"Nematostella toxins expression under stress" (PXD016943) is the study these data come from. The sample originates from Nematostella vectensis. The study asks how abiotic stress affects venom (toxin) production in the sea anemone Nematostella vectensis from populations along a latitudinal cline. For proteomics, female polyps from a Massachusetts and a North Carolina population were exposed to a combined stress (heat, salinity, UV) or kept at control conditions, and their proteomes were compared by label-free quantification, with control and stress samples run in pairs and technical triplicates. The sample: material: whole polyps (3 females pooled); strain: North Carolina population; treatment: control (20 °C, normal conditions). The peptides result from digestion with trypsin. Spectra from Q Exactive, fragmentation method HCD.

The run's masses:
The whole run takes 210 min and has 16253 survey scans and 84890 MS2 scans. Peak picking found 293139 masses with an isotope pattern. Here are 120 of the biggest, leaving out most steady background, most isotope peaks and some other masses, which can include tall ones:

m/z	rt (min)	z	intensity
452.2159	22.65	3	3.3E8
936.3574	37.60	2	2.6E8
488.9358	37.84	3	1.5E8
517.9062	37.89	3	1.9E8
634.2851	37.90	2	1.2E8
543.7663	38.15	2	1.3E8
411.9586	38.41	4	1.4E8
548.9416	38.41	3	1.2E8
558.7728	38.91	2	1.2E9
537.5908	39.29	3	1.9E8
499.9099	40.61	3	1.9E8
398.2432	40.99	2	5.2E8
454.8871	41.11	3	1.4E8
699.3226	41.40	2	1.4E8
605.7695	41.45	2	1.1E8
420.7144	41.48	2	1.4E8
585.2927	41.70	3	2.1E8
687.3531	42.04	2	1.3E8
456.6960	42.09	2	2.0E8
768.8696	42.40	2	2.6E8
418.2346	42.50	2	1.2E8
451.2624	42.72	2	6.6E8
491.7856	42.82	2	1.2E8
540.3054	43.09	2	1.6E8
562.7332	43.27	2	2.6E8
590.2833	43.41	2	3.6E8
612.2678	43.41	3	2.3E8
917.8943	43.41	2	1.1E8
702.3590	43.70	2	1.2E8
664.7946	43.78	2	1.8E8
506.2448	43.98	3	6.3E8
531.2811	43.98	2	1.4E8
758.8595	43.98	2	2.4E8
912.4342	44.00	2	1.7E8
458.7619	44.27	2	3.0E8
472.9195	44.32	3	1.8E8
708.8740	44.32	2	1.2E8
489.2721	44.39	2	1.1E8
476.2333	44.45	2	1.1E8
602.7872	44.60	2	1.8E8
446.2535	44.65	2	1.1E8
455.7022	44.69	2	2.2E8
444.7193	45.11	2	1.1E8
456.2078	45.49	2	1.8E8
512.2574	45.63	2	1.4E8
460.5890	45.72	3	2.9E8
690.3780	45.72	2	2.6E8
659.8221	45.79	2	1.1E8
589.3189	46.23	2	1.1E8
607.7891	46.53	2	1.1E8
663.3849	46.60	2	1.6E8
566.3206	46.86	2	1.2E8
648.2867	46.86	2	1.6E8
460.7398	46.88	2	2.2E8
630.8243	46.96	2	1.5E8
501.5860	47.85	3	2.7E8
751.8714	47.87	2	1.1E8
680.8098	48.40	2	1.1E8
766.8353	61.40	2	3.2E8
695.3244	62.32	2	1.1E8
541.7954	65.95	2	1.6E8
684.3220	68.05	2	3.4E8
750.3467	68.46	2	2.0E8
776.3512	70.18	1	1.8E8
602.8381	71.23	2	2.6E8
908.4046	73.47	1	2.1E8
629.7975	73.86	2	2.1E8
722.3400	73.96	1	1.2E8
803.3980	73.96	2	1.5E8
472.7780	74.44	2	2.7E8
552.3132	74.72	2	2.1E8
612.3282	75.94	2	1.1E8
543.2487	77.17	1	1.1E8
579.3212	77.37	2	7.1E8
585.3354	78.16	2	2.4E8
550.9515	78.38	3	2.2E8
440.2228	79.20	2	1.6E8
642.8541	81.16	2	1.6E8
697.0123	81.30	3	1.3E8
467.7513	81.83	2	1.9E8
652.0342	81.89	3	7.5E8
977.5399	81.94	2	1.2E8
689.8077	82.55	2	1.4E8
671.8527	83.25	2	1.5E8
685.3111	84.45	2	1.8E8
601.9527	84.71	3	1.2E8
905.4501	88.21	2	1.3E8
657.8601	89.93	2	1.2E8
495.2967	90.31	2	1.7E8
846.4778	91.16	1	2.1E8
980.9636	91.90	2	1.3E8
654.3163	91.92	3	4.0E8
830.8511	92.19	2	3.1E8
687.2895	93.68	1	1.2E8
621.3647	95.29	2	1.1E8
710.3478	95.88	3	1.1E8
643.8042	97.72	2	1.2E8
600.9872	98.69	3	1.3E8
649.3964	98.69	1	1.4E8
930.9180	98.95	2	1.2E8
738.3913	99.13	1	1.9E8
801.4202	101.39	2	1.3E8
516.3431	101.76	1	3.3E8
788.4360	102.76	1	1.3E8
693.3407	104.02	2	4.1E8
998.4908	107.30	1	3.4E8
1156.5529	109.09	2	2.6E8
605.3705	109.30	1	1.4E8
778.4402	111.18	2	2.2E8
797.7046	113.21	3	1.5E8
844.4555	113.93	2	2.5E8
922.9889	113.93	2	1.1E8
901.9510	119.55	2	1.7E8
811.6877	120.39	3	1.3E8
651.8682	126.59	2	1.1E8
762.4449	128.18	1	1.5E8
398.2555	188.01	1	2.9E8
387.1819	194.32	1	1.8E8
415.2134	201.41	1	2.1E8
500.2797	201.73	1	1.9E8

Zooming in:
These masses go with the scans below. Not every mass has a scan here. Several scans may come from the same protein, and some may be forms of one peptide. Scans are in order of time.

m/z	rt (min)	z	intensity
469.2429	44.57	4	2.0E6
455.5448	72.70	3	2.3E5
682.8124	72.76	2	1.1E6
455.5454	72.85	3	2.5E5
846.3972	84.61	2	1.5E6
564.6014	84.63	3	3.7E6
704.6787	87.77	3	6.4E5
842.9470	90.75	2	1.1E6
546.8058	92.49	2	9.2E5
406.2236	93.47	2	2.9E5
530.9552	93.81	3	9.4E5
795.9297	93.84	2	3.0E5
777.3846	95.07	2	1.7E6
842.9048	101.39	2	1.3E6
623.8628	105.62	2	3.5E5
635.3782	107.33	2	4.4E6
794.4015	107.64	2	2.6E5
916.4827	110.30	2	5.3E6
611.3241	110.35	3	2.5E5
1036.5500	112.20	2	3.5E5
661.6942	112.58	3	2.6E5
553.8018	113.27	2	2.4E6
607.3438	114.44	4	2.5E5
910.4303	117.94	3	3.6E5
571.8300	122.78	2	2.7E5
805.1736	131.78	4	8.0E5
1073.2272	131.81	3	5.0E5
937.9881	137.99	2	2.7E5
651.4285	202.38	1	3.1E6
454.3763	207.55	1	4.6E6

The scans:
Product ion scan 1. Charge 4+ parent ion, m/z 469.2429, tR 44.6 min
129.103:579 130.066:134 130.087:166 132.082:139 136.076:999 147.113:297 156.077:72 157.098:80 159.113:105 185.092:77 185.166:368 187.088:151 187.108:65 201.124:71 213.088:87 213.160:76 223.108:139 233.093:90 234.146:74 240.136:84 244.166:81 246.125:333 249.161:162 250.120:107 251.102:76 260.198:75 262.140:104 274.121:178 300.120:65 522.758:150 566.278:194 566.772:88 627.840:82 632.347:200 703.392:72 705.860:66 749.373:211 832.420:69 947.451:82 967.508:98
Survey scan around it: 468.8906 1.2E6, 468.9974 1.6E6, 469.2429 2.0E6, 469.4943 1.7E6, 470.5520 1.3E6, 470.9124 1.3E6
Annotation: 129.10 is y1-H2O, 130.09 is y1-NH3, 136.08 is imm(Y), 147.11 is y1, 185.17 is a2, 213.16 is b2, 260.20 is y2, 705.86 is y12++, 749.37 is y13++, 967.51 is y8
Shortlist: {"VLYSEGEKPDHC[Carbamidomethyl]VVIK via the M+1 peak": "75%"}

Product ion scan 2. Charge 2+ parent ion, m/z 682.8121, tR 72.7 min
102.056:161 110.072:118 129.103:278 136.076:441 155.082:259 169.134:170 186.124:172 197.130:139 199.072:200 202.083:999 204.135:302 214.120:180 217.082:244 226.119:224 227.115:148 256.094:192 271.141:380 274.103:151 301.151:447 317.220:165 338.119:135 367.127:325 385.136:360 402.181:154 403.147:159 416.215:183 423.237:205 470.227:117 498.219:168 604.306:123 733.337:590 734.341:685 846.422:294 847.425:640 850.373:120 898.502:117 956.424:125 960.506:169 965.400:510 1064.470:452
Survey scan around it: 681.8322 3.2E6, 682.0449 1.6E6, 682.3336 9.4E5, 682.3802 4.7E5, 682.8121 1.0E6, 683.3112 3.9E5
Annotation: 102.06 is imm(E), 202.08 is b2, 301.15 is b3, 498.22 is b5-NH3, 604.31 is y5, 850.37 is y7, 965.40 is y8, 1064.47 is y9
Shortlist: {"SNVVDDMVESNR": "90%"}
Further peaks fit a co-eluting peptide: EGSEIIGDEDLGK, charge 2, m/z 681.33; its peaks: 204.14 is y2, 274.10 is b3, 317.22 is y3, 403.15 is b4, 733.34 is y7, 846.42 is y8

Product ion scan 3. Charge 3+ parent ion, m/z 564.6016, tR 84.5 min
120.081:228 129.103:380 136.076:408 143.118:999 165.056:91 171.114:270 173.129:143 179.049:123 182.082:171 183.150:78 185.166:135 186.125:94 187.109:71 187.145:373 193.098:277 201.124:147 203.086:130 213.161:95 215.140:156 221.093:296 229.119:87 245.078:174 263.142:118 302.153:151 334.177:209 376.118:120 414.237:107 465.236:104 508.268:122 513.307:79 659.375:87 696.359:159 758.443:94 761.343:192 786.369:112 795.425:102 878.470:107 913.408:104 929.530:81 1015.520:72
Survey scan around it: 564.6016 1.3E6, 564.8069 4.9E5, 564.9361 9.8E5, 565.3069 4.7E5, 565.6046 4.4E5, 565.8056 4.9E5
Annotation: 136.08 is imm(Y), 143.12 is a2, 171.11 is b2, 182.08 is y1, 263.14 is y2-H2O, 376.12 is internal DEM, 414.24 is internal GLDK, 465.24 is y4, 508.27 is y9++, 761.34 is y13++, 878.47 is y8, 1015.52 is y9
Shortlist: {"AVDEMMHGLDKPSVY": "90%"}

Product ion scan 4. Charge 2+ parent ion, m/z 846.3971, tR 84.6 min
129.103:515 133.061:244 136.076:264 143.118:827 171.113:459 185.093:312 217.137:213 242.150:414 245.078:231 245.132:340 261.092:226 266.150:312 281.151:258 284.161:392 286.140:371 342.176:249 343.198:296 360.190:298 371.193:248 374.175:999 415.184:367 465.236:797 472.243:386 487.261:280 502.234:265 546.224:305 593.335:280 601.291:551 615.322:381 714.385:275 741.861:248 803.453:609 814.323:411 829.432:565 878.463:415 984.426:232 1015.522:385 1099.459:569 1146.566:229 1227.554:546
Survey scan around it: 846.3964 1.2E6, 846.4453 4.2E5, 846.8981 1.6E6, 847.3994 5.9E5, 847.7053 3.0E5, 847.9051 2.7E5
The same neutral mass as scan 3, at another charge and at about the same time. Recurring here: that scan's b2, y4, y8 and y9.
Annotation: 136.08 is imm(Y), 143.12 is a2, 171.11 is b2, 185.09 is internal PS, 245.08 is internal DE, 261.09 is internal EM, 266.15 is internal PSV-H2O, 281.15 is y2, 284.16 is internal PSV, 286.14 is b3, 415.18 is b4, 465.24 is y4, 546.22 is b5, 593.34 is y5, 814.32 is b7, 878.46 is y8, 984.43 is b9, 1015.52 is y9, 1099.46 is b10, 1146.57 is y10, 1227.55 is b11
Shortlist: {"AVDEMMHGLDKPSVY": "99%"}

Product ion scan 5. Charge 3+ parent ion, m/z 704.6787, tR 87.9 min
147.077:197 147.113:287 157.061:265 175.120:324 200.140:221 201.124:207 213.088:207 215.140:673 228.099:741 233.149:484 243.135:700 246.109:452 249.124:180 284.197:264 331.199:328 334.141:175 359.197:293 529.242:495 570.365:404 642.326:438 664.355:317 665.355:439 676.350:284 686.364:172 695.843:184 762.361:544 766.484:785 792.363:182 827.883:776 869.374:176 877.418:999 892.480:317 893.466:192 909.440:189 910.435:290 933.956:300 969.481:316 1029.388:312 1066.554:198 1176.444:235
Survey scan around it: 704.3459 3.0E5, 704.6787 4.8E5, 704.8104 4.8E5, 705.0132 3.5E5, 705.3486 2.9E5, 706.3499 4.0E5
Annotation: 147.08 is a2, 157.06 is b2-H2O, 175.12 is y1, 228.10 is b3-H2O, 246.11 is b3, 284.20 is internal AIV, 331.20 is a4, 359.20 is b4, 664.36 is y6, 762.36 is y14++, 827.88 is y15++, 877.42 is y16++, 933.96 is y17++, 969.48 is y18++
Shortlist: {"SSAIVMGDSIRDSEMASSLR": "90%"}

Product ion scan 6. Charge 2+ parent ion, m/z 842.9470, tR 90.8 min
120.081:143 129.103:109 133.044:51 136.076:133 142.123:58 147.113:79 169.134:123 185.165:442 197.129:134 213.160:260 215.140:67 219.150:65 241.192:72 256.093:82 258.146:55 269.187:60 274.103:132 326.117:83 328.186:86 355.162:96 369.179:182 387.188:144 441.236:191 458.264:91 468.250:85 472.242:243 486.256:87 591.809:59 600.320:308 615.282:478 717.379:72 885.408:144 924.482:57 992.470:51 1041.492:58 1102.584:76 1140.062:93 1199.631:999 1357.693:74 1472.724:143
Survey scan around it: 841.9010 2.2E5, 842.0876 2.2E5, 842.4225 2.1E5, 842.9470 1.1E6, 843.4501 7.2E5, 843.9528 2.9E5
Annotation: 129.10 is y1-H2O, 147.11 is y1, 185.17 is a2, 197.13 is internal TI-H2O, 213.16 is b2, 215.14 is internal TI, 256.09 is internal DGT-H2O, 258.15 is y2-H2O, 274.10 is internal DGT, 328.19 is b3, 458.26 is a5, 468.25 is b5-H2O, 472.24 is internal TIQE, 486.26 is b5, 591.81 is y11-NH3++, 600.32 is y11++, 717.38 is y6, 1102.58 is y10, 1199.63 is y11, 1357.69 is y13, 1472.72 is y14
Shortlist: {"IVDGTPGNTIQEALEK": "90%"}

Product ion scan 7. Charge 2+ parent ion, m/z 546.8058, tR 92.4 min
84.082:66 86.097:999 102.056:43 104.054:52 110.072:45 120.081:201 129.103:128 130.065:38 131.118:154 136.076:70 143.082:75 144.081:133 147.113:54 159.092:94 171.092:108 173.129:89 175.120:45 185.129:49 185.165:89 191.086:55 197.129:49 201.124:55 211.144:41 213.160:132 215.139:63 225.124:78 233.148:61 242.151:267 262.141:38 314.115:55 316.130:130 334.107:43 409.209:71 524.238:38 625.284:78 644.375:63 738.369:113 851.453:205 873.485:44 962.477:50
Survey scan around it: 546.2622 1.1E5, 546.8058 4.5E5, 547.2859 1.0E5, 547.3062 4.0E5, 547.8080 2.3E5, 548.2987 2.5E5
Annotation: 84.08 is imm(K-NH3), 86.10 is imm(L/I), 120.08 is imm(F), 129.10 is y1-H2O, 147.11 is y1, 197.13 is internal LT-H2O, 215.14 is internal LT, 225.12 is b2-NH3, 242.15 is b2, 262.14 is y2, 409.21 is y3, 524.24 is y4, 625.28 is y5, 738.37 is y6, 851.45 is y7, 962.48 is y8-NH3
Shortlist: {"IQILTDFDK": "99%"}

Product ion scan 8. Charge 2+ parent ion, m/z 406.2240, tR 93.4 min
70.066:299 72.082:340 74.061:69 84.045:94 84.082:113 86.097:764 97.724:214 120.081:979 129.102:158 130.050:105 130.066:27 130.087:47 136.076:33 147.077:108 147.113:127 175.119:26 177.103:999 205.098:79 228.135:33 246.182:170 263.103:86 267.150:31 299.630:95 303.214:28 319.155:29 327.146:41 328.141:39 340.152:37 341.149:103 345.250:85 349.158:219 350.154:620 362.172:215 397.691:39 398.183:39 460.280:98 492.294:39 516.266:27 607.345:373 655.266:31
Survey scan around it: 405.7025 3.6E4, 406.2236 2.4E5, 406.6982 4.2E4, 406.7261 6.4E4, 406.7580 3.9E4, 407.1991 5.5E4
Annotation: 72.08 is imm(V), 84.08 is imm(K-NH3), 120.08 is imm(F), 129.10 is y1-H2O, 130.09 is y1-NH3, 147.11 is y1, 177.10 is a2, 205.10 is b2, 246.18 is y2, 263.10 is internal FD, 345.25 is y3, 362.17 is internal FDV, 460.28 is y4, 607.35 is y5
Shortlist: {"GFFDVVK": "99%"}

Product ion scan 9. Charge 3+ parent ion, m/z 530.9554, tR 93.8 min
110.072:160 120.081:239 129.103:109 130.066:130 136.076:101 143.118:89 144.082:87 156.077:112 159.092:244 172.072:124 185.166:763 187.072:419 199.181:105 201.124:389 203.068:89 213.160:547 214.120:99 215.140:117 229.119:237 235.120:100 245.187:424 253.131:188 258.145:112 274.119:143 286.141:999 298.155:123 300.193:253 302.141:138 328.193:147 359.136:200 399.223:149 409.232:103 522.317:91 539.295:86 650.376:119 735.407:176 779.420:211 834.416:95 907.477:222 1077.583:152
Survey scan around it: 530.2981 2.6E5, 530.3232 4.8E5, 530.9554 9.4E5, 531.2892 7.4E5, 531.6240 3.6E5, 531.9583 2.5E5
Annotation: 110.07 is imm(H), 156.08 is y1, 159.09 is imm(W), 185.17 is a2, 201.12 is internal LD-CO, 213.16 is b2, 229.12 is internal LD, 235.12 is y2-H2O, 253.13 is y2, 300.19 is a3, 359.14 is internal DWG, 409.23 is y3, 522.32 is y4, 539.30 is y9++, 650.38 is y5, 779.42 is y6, 907.48 is y7, 1077.58 is y9
Shortlist: {"VLDWGLQEQLRPH": "99%"}

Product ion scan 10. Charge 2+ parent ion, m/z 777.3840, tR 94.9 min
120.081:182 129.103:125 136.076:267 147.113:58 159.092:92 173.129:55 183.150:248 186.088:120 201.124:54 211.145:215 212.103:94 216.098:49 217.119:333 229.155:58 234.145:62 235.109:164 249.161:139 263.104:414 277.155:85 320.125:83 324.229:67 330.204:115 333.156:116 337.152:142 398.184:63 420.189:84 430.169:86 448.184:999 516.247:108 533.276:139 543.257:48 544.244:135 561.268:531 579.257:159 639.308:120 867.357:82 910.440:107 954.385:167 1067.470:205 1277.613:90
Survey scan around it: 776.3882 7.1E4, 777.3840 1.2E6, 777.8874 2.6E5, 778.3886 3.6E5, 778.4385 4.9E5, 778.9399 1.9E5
Annotation: 129.10 is y1-H2O, 136.08 is imm(Y), 147.11 is y1, 249.16 is a2, 277.16 is b2, 639.31 is y12++, 867.36 is y8, 954.39 is y9, 1067.47 is y10, 1277.61 is y12
Shortlist: {"YLPILSGDMSSNEK": "90%"}

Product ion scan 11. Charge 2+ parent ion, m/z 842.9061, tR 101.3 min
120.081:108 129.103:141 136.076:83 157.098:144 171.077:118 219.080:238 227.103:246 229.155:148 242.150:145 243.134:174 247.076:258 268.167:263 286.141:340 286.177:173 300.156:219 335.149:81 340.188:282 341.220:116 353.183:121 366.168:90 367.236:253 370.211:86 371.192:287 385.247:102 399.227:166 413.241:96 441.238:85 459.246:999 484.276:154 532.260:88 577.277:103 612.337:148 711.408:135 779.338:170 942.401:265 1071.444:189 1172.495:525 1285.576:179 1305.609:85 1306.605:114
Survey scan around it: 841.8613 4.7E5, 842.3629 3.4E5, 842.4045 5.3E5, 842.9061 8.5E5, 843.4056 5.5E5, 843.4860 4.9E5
Annotation: 129.10 is a2, 136.08 is imm(Y), 157.10 is b2, 286.14 is b3, 300.16 is internal GEL, 335.15 is y2, 399.23 is b4, 413.24 is internal GELL, 577.28 is y4, 779.34 is y6, 942.40 is y7, 1071.44 is y8, 1172.50 is y9, 1285.58 is y10
Shortlist: {"VGELLTEYSDIEC[Carbamidomethyl]R via the M+1 peak": "99%"}

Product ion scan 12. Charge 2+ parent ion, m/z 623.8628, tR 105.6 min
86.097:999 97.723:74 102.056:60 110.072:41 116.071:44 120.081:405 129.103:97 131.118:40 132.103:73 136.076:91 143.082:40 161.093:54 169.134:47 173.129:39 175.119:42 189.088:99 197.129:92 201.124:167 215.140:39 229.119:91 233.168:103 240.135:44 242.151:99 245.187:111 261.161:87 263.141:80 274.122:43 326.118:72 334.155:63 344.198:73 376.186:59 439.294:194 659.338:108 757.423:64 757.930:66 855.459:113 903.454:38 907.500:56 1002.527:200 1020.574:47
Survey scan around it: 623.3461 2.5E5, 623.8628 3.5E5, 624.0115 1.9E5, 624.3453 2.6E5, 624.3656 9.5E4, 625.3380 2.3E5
Annotation: 86.10 is imm(L/I), 102.06 is imm(E), 120.08 is imm(F), 132.10 is y1, 161.09 is a2, 169.13 is internal VP-CO, 189.09 is b2, 197.13 is internal VP, 245.19 is y2, 261.16 is internal FI, 344.20 is internal PVF, 659.34 is b6, 855.46 is b8, 1002.53 is b9
Shortlist: {"TSENKVPVFIL": "99%"}

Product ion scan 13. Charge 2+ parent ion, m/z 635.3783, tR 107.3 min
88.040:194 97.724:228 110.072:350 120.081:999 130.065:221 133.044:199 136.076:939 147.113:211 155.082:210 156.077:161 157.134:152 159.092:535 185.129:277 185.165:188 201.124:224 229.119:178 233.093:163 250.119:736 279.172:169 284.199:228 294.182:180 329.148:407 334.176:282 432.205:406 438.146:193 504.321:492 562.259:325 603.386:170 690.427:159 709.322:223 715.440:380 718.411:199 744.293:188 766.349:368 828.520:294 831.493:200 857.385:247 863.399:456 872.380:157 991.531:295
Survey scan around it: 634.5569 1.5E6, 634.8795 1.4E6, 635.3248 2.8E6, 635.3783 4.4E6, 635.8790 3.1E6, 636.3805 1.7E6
Annotation: 88.04 is imm(D), 147.11 is y1, 329.15 is b3, 715.44 is y6, 828.52 is y7
Shortlist: {"VNDLIVELNLK": "90%"}

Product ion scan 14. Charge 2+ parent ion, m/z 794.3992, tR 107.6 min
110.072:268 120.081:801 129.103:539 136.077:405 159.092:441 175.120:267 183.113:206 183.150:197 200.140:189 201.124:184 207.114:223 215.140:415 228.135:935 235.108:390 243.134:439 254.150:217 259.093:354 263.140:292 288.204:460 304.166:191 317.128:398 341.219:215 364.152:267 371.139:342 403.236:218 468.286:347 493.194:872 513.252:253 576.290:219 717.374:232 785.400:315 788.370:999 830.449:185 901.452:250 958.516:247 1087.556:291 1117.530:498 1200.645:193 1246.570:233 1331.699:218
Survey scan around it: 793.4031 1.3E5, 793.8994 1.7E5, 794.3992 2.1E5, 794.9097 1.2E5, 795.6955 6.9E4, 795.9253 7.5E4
Annotation: 159.09 is imm(W), 175.12 is y1, 288.20 is y2, 371.14 is b3-NH3, 403.24 is y3, 717.37 is y5, 785.40 is prec-H2O++, 830.45 is y6, 958.52 is y7, 1087.56 is y8, 1200.65 is y9, 1331.70 is y10
Shortlist: {"QQMLEQIQWDIR": "90%"}

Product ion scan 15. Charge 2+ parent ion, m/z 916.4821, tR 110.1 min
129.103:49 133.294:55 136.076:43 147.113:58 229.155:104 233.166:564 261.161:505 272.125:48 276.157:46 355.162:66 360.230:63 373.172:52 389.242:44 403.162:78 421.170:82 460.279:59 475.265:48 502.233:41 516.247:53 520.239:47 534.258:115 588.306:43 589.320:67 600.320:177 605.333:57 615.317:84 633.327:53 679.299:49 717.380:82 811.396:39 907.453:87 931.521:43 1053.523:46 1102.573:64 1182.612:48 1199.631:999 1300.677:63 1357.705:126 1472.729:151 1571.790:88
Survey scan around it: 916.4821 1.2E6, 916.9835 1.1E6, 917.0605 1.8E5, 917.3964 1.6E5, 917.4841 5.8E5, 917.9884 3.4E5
Relative to scan 6, this peptide measures about 147.07 Da heavier. The peaks in common include that scan's y1, y6, y10, y11, y11++, y13 and y14. Moved by the same mass: that scan's b2 to 360.23 (b3 here), b5 to 633.33 (b6 here).
Annotation: 129.10 is y1-H2O, 147.11 is y1, 233.17 is a2, 261.16 is b2, 272.13 is internal VDG, 276.16 is y2, 360.23 is b3, 373.17 is internal VDGT, 389.24 is y3, 460.28 is y4, 589.32 is y5, 600.32 is y11++, 605.33 is a6, 615.32 is b6-H2O, 633.33 is b6, 717.38 is y6, 931.52 is y8, 1102.57 is y10, 1182.61 is y11-NH3, 1199.63 is y11, 1300.68 is y12, 1357.71 is y13, 1472.73 is y14, 1571.79 is y15
Shortlist: {"FIVDGTPGNTIQEALEK": "99%"}

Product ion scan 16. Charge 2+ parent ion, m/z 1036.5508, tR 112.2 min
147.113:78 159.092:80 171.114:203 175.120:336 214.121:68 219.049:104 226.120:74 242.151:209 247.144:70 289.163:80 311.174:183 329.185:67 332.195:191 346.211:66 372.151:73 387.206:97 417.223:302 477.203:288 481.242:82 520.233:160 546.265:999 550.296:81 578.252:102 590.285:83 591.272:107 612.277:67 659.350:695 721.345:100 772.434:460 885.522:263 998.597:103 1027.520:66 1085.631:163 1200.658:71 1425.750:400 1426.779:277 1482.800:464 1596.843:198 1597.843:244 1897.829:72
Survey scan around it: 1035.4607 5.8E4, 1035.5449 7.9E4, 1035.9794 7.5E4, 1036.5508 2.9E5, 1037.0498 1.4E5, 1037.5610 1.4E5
Annotation: 171.11 is b2, 175.12 is y1, 226.12 is internal PQ, 242.15 is b3, 289.16 is y2, 311.17 is b4-H2O, 329.19 is b4, 372.15 is internal EQN, 417.22 is y3, 546.27 is y4, 659.35 is y5, 772.43 is y6, 885.52 is y7, 998.60 is y8, 1085.63 is y9, 1200.66 is y10, 1482.80 is y13, 1596.84 is y14, 1597.84 is y14 13C
Shortlist: {"VAASFNGPQDSLLLIEQNR": "99%"}

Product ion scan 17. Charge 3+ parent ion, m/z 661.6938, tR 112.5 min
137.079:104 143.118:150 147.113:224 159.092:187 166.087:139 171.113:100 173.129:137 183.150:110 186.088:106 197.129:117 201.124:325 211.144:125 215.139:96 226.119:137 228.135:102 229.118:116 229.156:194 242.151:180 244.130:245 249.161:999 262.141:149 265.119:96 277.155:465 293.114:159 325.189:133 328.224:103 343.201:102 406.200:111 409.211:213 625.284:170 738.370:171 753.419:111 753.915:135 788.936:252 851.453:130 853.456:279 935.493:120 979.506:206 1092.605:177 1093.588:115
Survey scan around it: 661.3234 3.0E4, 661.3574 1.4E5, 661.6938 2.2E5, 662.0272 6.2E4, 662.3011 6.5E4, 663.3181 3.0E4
Annotation: 143.12 is internal GI-CO, 147.11 is y1, 171.11 is internal GI, 197.13 is internal LT-H2O, 201.12 is internal ID-CO, 215.14 is internal LT, 229.12 is internal ID, 242.15 is internal IQ, 244.13 is y2-H2O, 249.16 is a2, 262.14 is y2, 265.12 is internal YE-CO, 277.16 is b2, 293.11 is internal YE, 328.22 is internal ILT, 406.20 is b3, 409.21 is y3, 625.28 is y5, 738.37 is y6, 753.42 is y13++, 753.92 is y13++ 13C, 788.94 is y14++, 851.45 is y7, 853.46 is y15++, 979.51 is y8, 1092.61 is y9
Shortlist: {"IYEAGIDKIQILTDFDK via the M+1 peak": "99%"}

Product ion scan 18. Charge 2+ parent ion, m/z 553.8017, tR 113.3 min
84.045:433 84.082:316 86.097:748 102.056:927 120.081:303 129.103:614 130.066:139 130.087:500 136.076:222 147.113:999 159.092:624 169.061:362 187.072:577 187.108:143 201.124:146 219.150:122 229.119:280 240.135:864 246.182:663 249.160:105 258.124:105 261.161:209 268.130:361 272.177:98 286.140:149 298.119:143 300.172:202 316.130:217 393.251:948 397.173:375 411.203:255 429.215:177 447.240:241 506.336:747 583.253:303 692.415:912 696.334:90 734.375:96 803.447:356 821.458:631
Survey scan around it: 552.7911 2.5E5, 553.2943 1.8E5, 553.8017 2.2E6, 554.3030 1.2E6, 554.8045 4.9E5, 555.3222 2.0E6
Annotation: 84.05 is imm(E-H2O), 84.08 is imm(K-NH3), 86.10 is imm(L/I), 102.06 is a1, 120.08 is imm(F), 129.10 is y1-H2O, 130.09 is y1-NH3, 147.11 is y1, 159.09 is imm(W), 169.06 is b2-H2O, 187.07 is b2, 201.12 is internal VE-CO, 229.12 is internal VE, 246.18 is y2, 261.16 is internal LF, 268.13 is b3-H2O, 272.18 is internal WL-CO, 286.14 is b3, 298.12 is internal EW-H2O, 300.17 is internal WL, 316.13 is internal EW, 393.25 is y3, 397.17 is b4-H2O, 411.20 is internal EWL-H2O, 429.22 is internal EWL, 447.24 is internal WLF, 506.34 is y4, 583.25 is b5-H2O, 692.42 is y5, 696.33 is b6-H2O, 803.45 is y6-H2O, 821.46 is y6
Shortlist: {"EGVEWLFVK": "99%"}

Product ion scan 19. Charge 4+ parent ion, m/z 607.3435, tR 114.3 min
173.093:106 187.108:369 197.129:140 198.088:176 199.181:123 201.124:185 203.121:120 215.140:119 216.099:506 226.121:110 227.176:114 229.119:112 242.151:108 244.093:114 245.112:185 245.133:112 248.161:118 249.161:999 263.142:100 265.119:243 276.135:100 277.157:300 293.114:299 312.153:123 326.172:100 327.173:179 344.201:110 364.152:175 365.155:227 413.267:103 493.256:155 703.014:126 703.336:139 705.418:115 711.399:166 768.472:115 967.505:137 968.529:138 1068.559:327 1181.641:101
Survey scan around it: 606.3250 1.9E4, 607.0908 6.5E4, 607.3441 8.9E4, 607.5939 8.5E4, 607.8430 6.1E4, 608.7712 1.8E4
Annotation: 242.15 is internal AGI, 248.16 is y2, 249.16 is a2, 277.16 is b2, 344.20 is y6-H2O++, 364.15 is internal YEA, 705.42 is y6, 967.51 is y8, 1068.56 is y9, 1181.64 is y10
Shortlist: {"IYEAGIDKIQILTDFDKTLTK via the M+1 peak": "90%"}

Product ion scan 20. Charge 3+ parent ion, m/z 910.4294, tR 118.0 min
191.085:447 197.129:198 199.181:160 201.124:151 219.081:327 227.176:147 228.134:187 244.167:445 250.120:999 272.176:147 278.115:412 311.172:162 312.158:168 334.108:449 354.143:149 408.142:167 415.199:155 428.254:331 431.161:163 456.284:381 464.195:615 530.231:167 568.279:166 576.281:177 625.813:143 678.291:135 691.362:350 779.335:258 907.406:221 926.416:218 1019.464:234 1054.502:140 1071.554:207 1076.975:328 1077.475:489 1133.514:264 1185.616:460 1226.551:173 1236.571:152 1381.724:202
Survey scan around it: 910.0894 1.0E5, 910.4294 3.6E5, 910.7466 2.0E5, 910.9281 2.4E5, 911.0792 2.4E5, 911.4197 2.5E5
Annotation: 530.23 is y4-NH3, 678.29 is y5, 779.34 is y6, 907.41 is y7, 1077.48 is b9, 1236.57 is y10
Shortlist: {"QTLHYSSEMPAVFSELQTMEENR via the M+2 peak": "60%"}

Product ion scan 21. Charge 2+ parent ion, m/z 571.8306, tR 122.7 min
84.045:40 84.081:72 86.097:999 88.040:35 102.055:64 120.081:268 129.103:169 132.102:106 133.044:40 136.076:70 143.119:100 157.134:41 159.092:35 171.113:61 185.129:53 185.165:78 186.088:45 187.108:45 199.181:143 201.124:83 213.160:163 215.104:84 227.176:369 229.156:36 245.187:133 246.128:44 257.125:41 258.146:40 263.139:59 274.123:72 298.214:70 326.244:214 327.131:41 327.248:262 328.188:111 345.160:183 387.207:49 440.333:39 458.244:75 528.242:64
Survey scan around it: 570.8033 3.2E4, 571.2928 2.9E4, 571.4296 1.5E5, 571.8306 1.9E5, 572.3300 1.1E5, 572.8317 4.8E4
Annotation: 84.05 is imm(E-H2O), 86.10 is imm(L/I), 102.06 is imm(E), 132.10 is y1, 186.09 is b2, 227.18 is y2-H2O, 245.19 is y2, 258.15 is internal TVG, 528.24 is b5
Shortlist: {"NAENVITVGIL": "50%"}

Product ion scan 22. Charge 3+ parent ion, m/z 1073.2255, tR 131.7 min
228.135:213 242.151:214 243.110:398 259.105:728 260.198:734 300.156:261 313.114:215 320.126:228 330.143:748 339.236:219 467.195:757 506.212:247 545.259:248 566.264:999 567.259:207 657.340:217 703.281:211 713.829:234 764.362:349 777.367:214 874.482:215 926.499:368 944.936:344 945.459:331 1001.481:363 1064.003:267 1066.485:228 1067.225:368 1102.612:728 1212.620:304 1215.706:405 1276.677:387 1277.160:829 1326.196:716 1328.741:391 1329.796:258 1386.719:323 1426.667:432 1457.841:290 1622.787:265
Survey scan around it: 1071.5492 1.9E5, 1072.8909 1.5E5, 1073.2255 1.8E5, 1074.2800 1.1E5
Annotation: 228.14 is internal NL, 242.15 is internal IAG, 260.20 is y2, 300.16 is internal DIA, 467.20 is b4, 566.26 is b5, 944.94 is b17++, 1001.48 is b18++, 1067.23 is prec-NH3+++, 1102.61 is y10, 1212.62 is y22++, 1215.71 is y11, 1276.68 is y23++, 1326.20 is y24++, 1457.84 is y13, 1622.79 is b15
Shortlist: {"GFFDVVKETDDIAGQHELIVENLNSSVLK via the M+1 peak": "90%"}

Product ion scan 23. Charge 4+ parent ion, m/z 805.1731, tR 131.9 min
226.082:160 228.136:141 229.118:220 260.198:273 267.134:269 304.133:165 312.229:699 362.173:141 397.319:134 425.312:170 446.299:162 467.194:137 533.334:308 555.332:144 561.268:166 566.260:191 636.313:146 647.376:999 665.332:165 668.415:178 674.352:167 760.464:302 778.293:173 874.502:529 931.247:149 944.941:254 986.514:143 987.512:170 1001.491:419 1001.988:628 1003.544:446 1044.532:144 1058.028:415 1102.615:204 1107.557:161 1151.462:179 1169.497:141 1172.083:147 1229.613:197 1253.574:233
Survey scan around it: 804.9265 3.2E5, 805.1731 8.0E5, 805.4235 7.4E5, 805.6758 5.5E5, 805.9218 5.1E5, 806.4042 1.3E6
Annotation: 228.14 is internal NL, 229.12 is internal DI, 260.20 is y2, 362.17 is internal FDV, 446.30 is y4, 467.19 is b4, 533.33 is y5, 561.27 is b10-NH3++, 566.26 is b5, 647.38 is y6, 665.33 is b6, 760.46 is y7, 874.50 is y8, 944.94 is b17++, 986.51 is y9-NH3, 987.51 is y9-NH3 13C, 1001.49 is b18++, 1001.99 is b18++ 13C, 1003.54 is y9, 1058.03 is b19++, 1102.62 is y10, 1107.56 is b20++, 1172.08 is b21++, 1253.57 is b11
Shortlist: {"GFFDVVKETDDIAGQHELIVENLNSSVLK via the M+1 peak": "99%"}

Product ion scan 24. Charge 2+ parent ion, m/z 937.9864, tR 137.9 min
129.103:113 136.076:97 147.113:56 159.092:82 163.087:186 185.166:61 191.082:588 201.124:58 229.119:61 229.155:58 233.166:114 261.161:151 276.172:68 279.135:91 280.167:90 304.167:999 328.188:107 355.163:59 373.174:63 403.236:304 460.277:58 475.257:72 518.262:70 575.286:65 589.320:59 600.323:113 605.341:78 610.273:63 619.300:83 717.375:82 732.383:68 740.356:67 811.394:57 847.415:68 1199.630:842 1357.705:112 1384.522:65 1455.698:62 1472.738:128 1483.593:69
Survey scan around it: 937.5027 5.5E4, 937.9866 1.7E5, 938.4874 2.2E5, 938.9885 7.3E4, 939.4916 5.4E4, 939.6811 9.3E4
Against scan 15, the neutral mass is about 43.01 Da heavier. Shared peaks include scan 15's y1, y4, y5, y6, y11, y11++, y13 and y14. Shifted by that mass: that scan's b2 to 304.17, b3 to 403.24.
Annotation: 129.10 is y1-H2O, 147.11 is y1, 163.09 is a1, 191.08 is b1, 276.17 is a2, 304.17 is b2, 328.19 is internal IVD, 373.17 is internal VDGT, 403.24 is b3, 460.28 is y4, 518.26 is b4, 575.29 is b5, 589.32 is y5, 600.32 is y11++, 717.38 is y6, 1199.63 is y11, 1357.71 is y13, 1455.70 is y14-NH3, 1472.74 is y14
Shortlist: {"[Carbamyl]-FIVDGTPGNTIQEALEK": "90%"}

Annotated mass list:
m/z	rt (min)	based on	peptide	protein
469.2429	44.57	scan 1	VLYSEGEKPDHC[Carbamidomethyl]VVIK via the M+1 peak (uncertain)	Inositol-3-phosphate synthase (A7S7W6), if the peptide is right
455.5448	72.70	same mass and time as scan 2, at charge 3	SNVVDDMVESNR	Inositol-3-phosphate synthase (A7S7W6)
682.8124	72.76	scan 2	SNVVDDMVESNR	Inositol-3-phosphate synthase (A7S7W6)
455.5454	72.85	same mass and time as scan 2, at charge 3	SNVVDDMVESNR	Inositol-3-phosphate synthase (A7S7W6)
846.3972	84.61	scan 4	AVDEMMHGLDKPSVY	5'-nucleotidase (A7S7S9)
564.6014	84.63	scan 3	AVDEMMHGLDKPSVY	5'-nucleotidase (A7S7S9)
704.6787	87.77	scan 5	SSAIVMGDSIRDSEMASSLR	5'-nucleotidase (A7S7S9)
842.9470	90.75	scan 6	IVDGTPGNTIQEALEK	5'-nucleotidase (A7S7S9)
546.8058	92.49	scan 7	IQILTDFDK	5'-nucleotidase (A7S7S9)
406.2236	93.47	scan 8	GFFDVVK	Uncharacterized protein (A7RMS6)
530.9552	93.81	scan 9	VLDWGLQEQLRPH	Inositol-3-phosphate synthase (A7S7W6)
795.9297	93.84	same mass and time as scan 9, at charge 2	VLDWGLQEQLRPH	Inositol-3-phosphate synthase (A7S7W6)
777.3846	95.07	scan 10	YLPILSGDMSSNEK	5'-nucleotidase (A7S7S9)
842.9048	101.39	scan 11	VGELLTEYSDIEC[Carbamidomethyl]R via the M+1 peak	Uncharacterized protein (A7RMS6)
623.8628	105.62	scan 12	TSENKVPVFIL	5'-nucleotidase (A7S7S9)
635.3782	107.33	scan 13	VNDLIVELNLK	5'-nucleotidase (A7S7S9)
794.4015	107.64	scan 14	QQMLEQIQWDIR	Inositol-3-phosphate synthase (A7S7W6)
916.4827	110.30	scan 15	FIVDGTPGNTIQEALEK	5'-nucleotidase (A7S7S9)
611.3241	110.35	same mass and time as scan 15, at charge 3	FIVDGTPGNTIQEALEK	5'-nucleotidase (A7S7S9)
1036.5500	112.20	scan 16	VAASFNGPQDSLLLIEQNR	Uncharacterized protein (A7RMS6)
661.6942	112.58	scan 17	IYEAGIDKIQILTDFDK via the M+1 peak	5'-nucleotidase (A7S7S9)
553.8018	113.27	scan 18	EGVEWLFVK	5'-nucleotidase (A7S7S9)
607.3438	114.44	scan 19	IYEAGIDKIQILTDFDKTLTK via the M+1 peak	5'-nucleotidase (A7S7S9)
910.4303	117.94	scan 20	QTLHYSSEMPAVFSELQTMEENR via the M+2 peak (uncertain)	Uncharacterized protein (A7RMS6), if the peptide is right
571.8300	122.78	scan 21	NAENVITVGIL (only a guess)	5'-nucleotidase (A7S7S9), if the peptide is right
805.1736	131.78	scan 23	GFFDVVKETDDIAGQHELIVENLNSSVLK via the M+1 peak	Uncharacterized protein (A7RMS6)
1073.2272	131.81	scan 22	GFFDVVKETDDIAGQHELIVENLNSSVLK via the M+1 peak	Uncharacterized protein (A7RMS6)
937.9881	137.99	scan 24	[Carbamyl]-FIVDGTPGNTIQEALEK	5'-nucleotidase (A7S7S9)
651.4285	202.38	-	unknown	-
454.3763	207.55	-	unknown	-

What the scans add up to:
- Scans 2, 9 and 14: 3 peptides of Inositol-3-phosphate synthase (NEMVEDRAFT_v1g229609, A7S7W6). These scans cover residues 153-165, 198-209 and 355-366 of its 495 residues. Scan 1 may belong here too.
- Scans 3, 4, 5, 6, 7, 10, 12, 13, 15, 17, 18, 19 and 24: 11 peptides of 5'-nucleotidase (NEMVEDRAFT_v1g243427, A7S7S9). These scans cover residues 33-47, 61-98, 117-130, 141-151, 168-187 and 253-272 of its 322 residues. Scan 21 may belong here too.
- Scans 8, 11, 16, 22 and 23: 4 peptides of Uncharacterized protein (NEMVEDRAFT_v1g160673, A7RMS6). These scans cover residues 70-98, 225-238 and 253-271 of its 520 residues. Scan 20 may belong here too.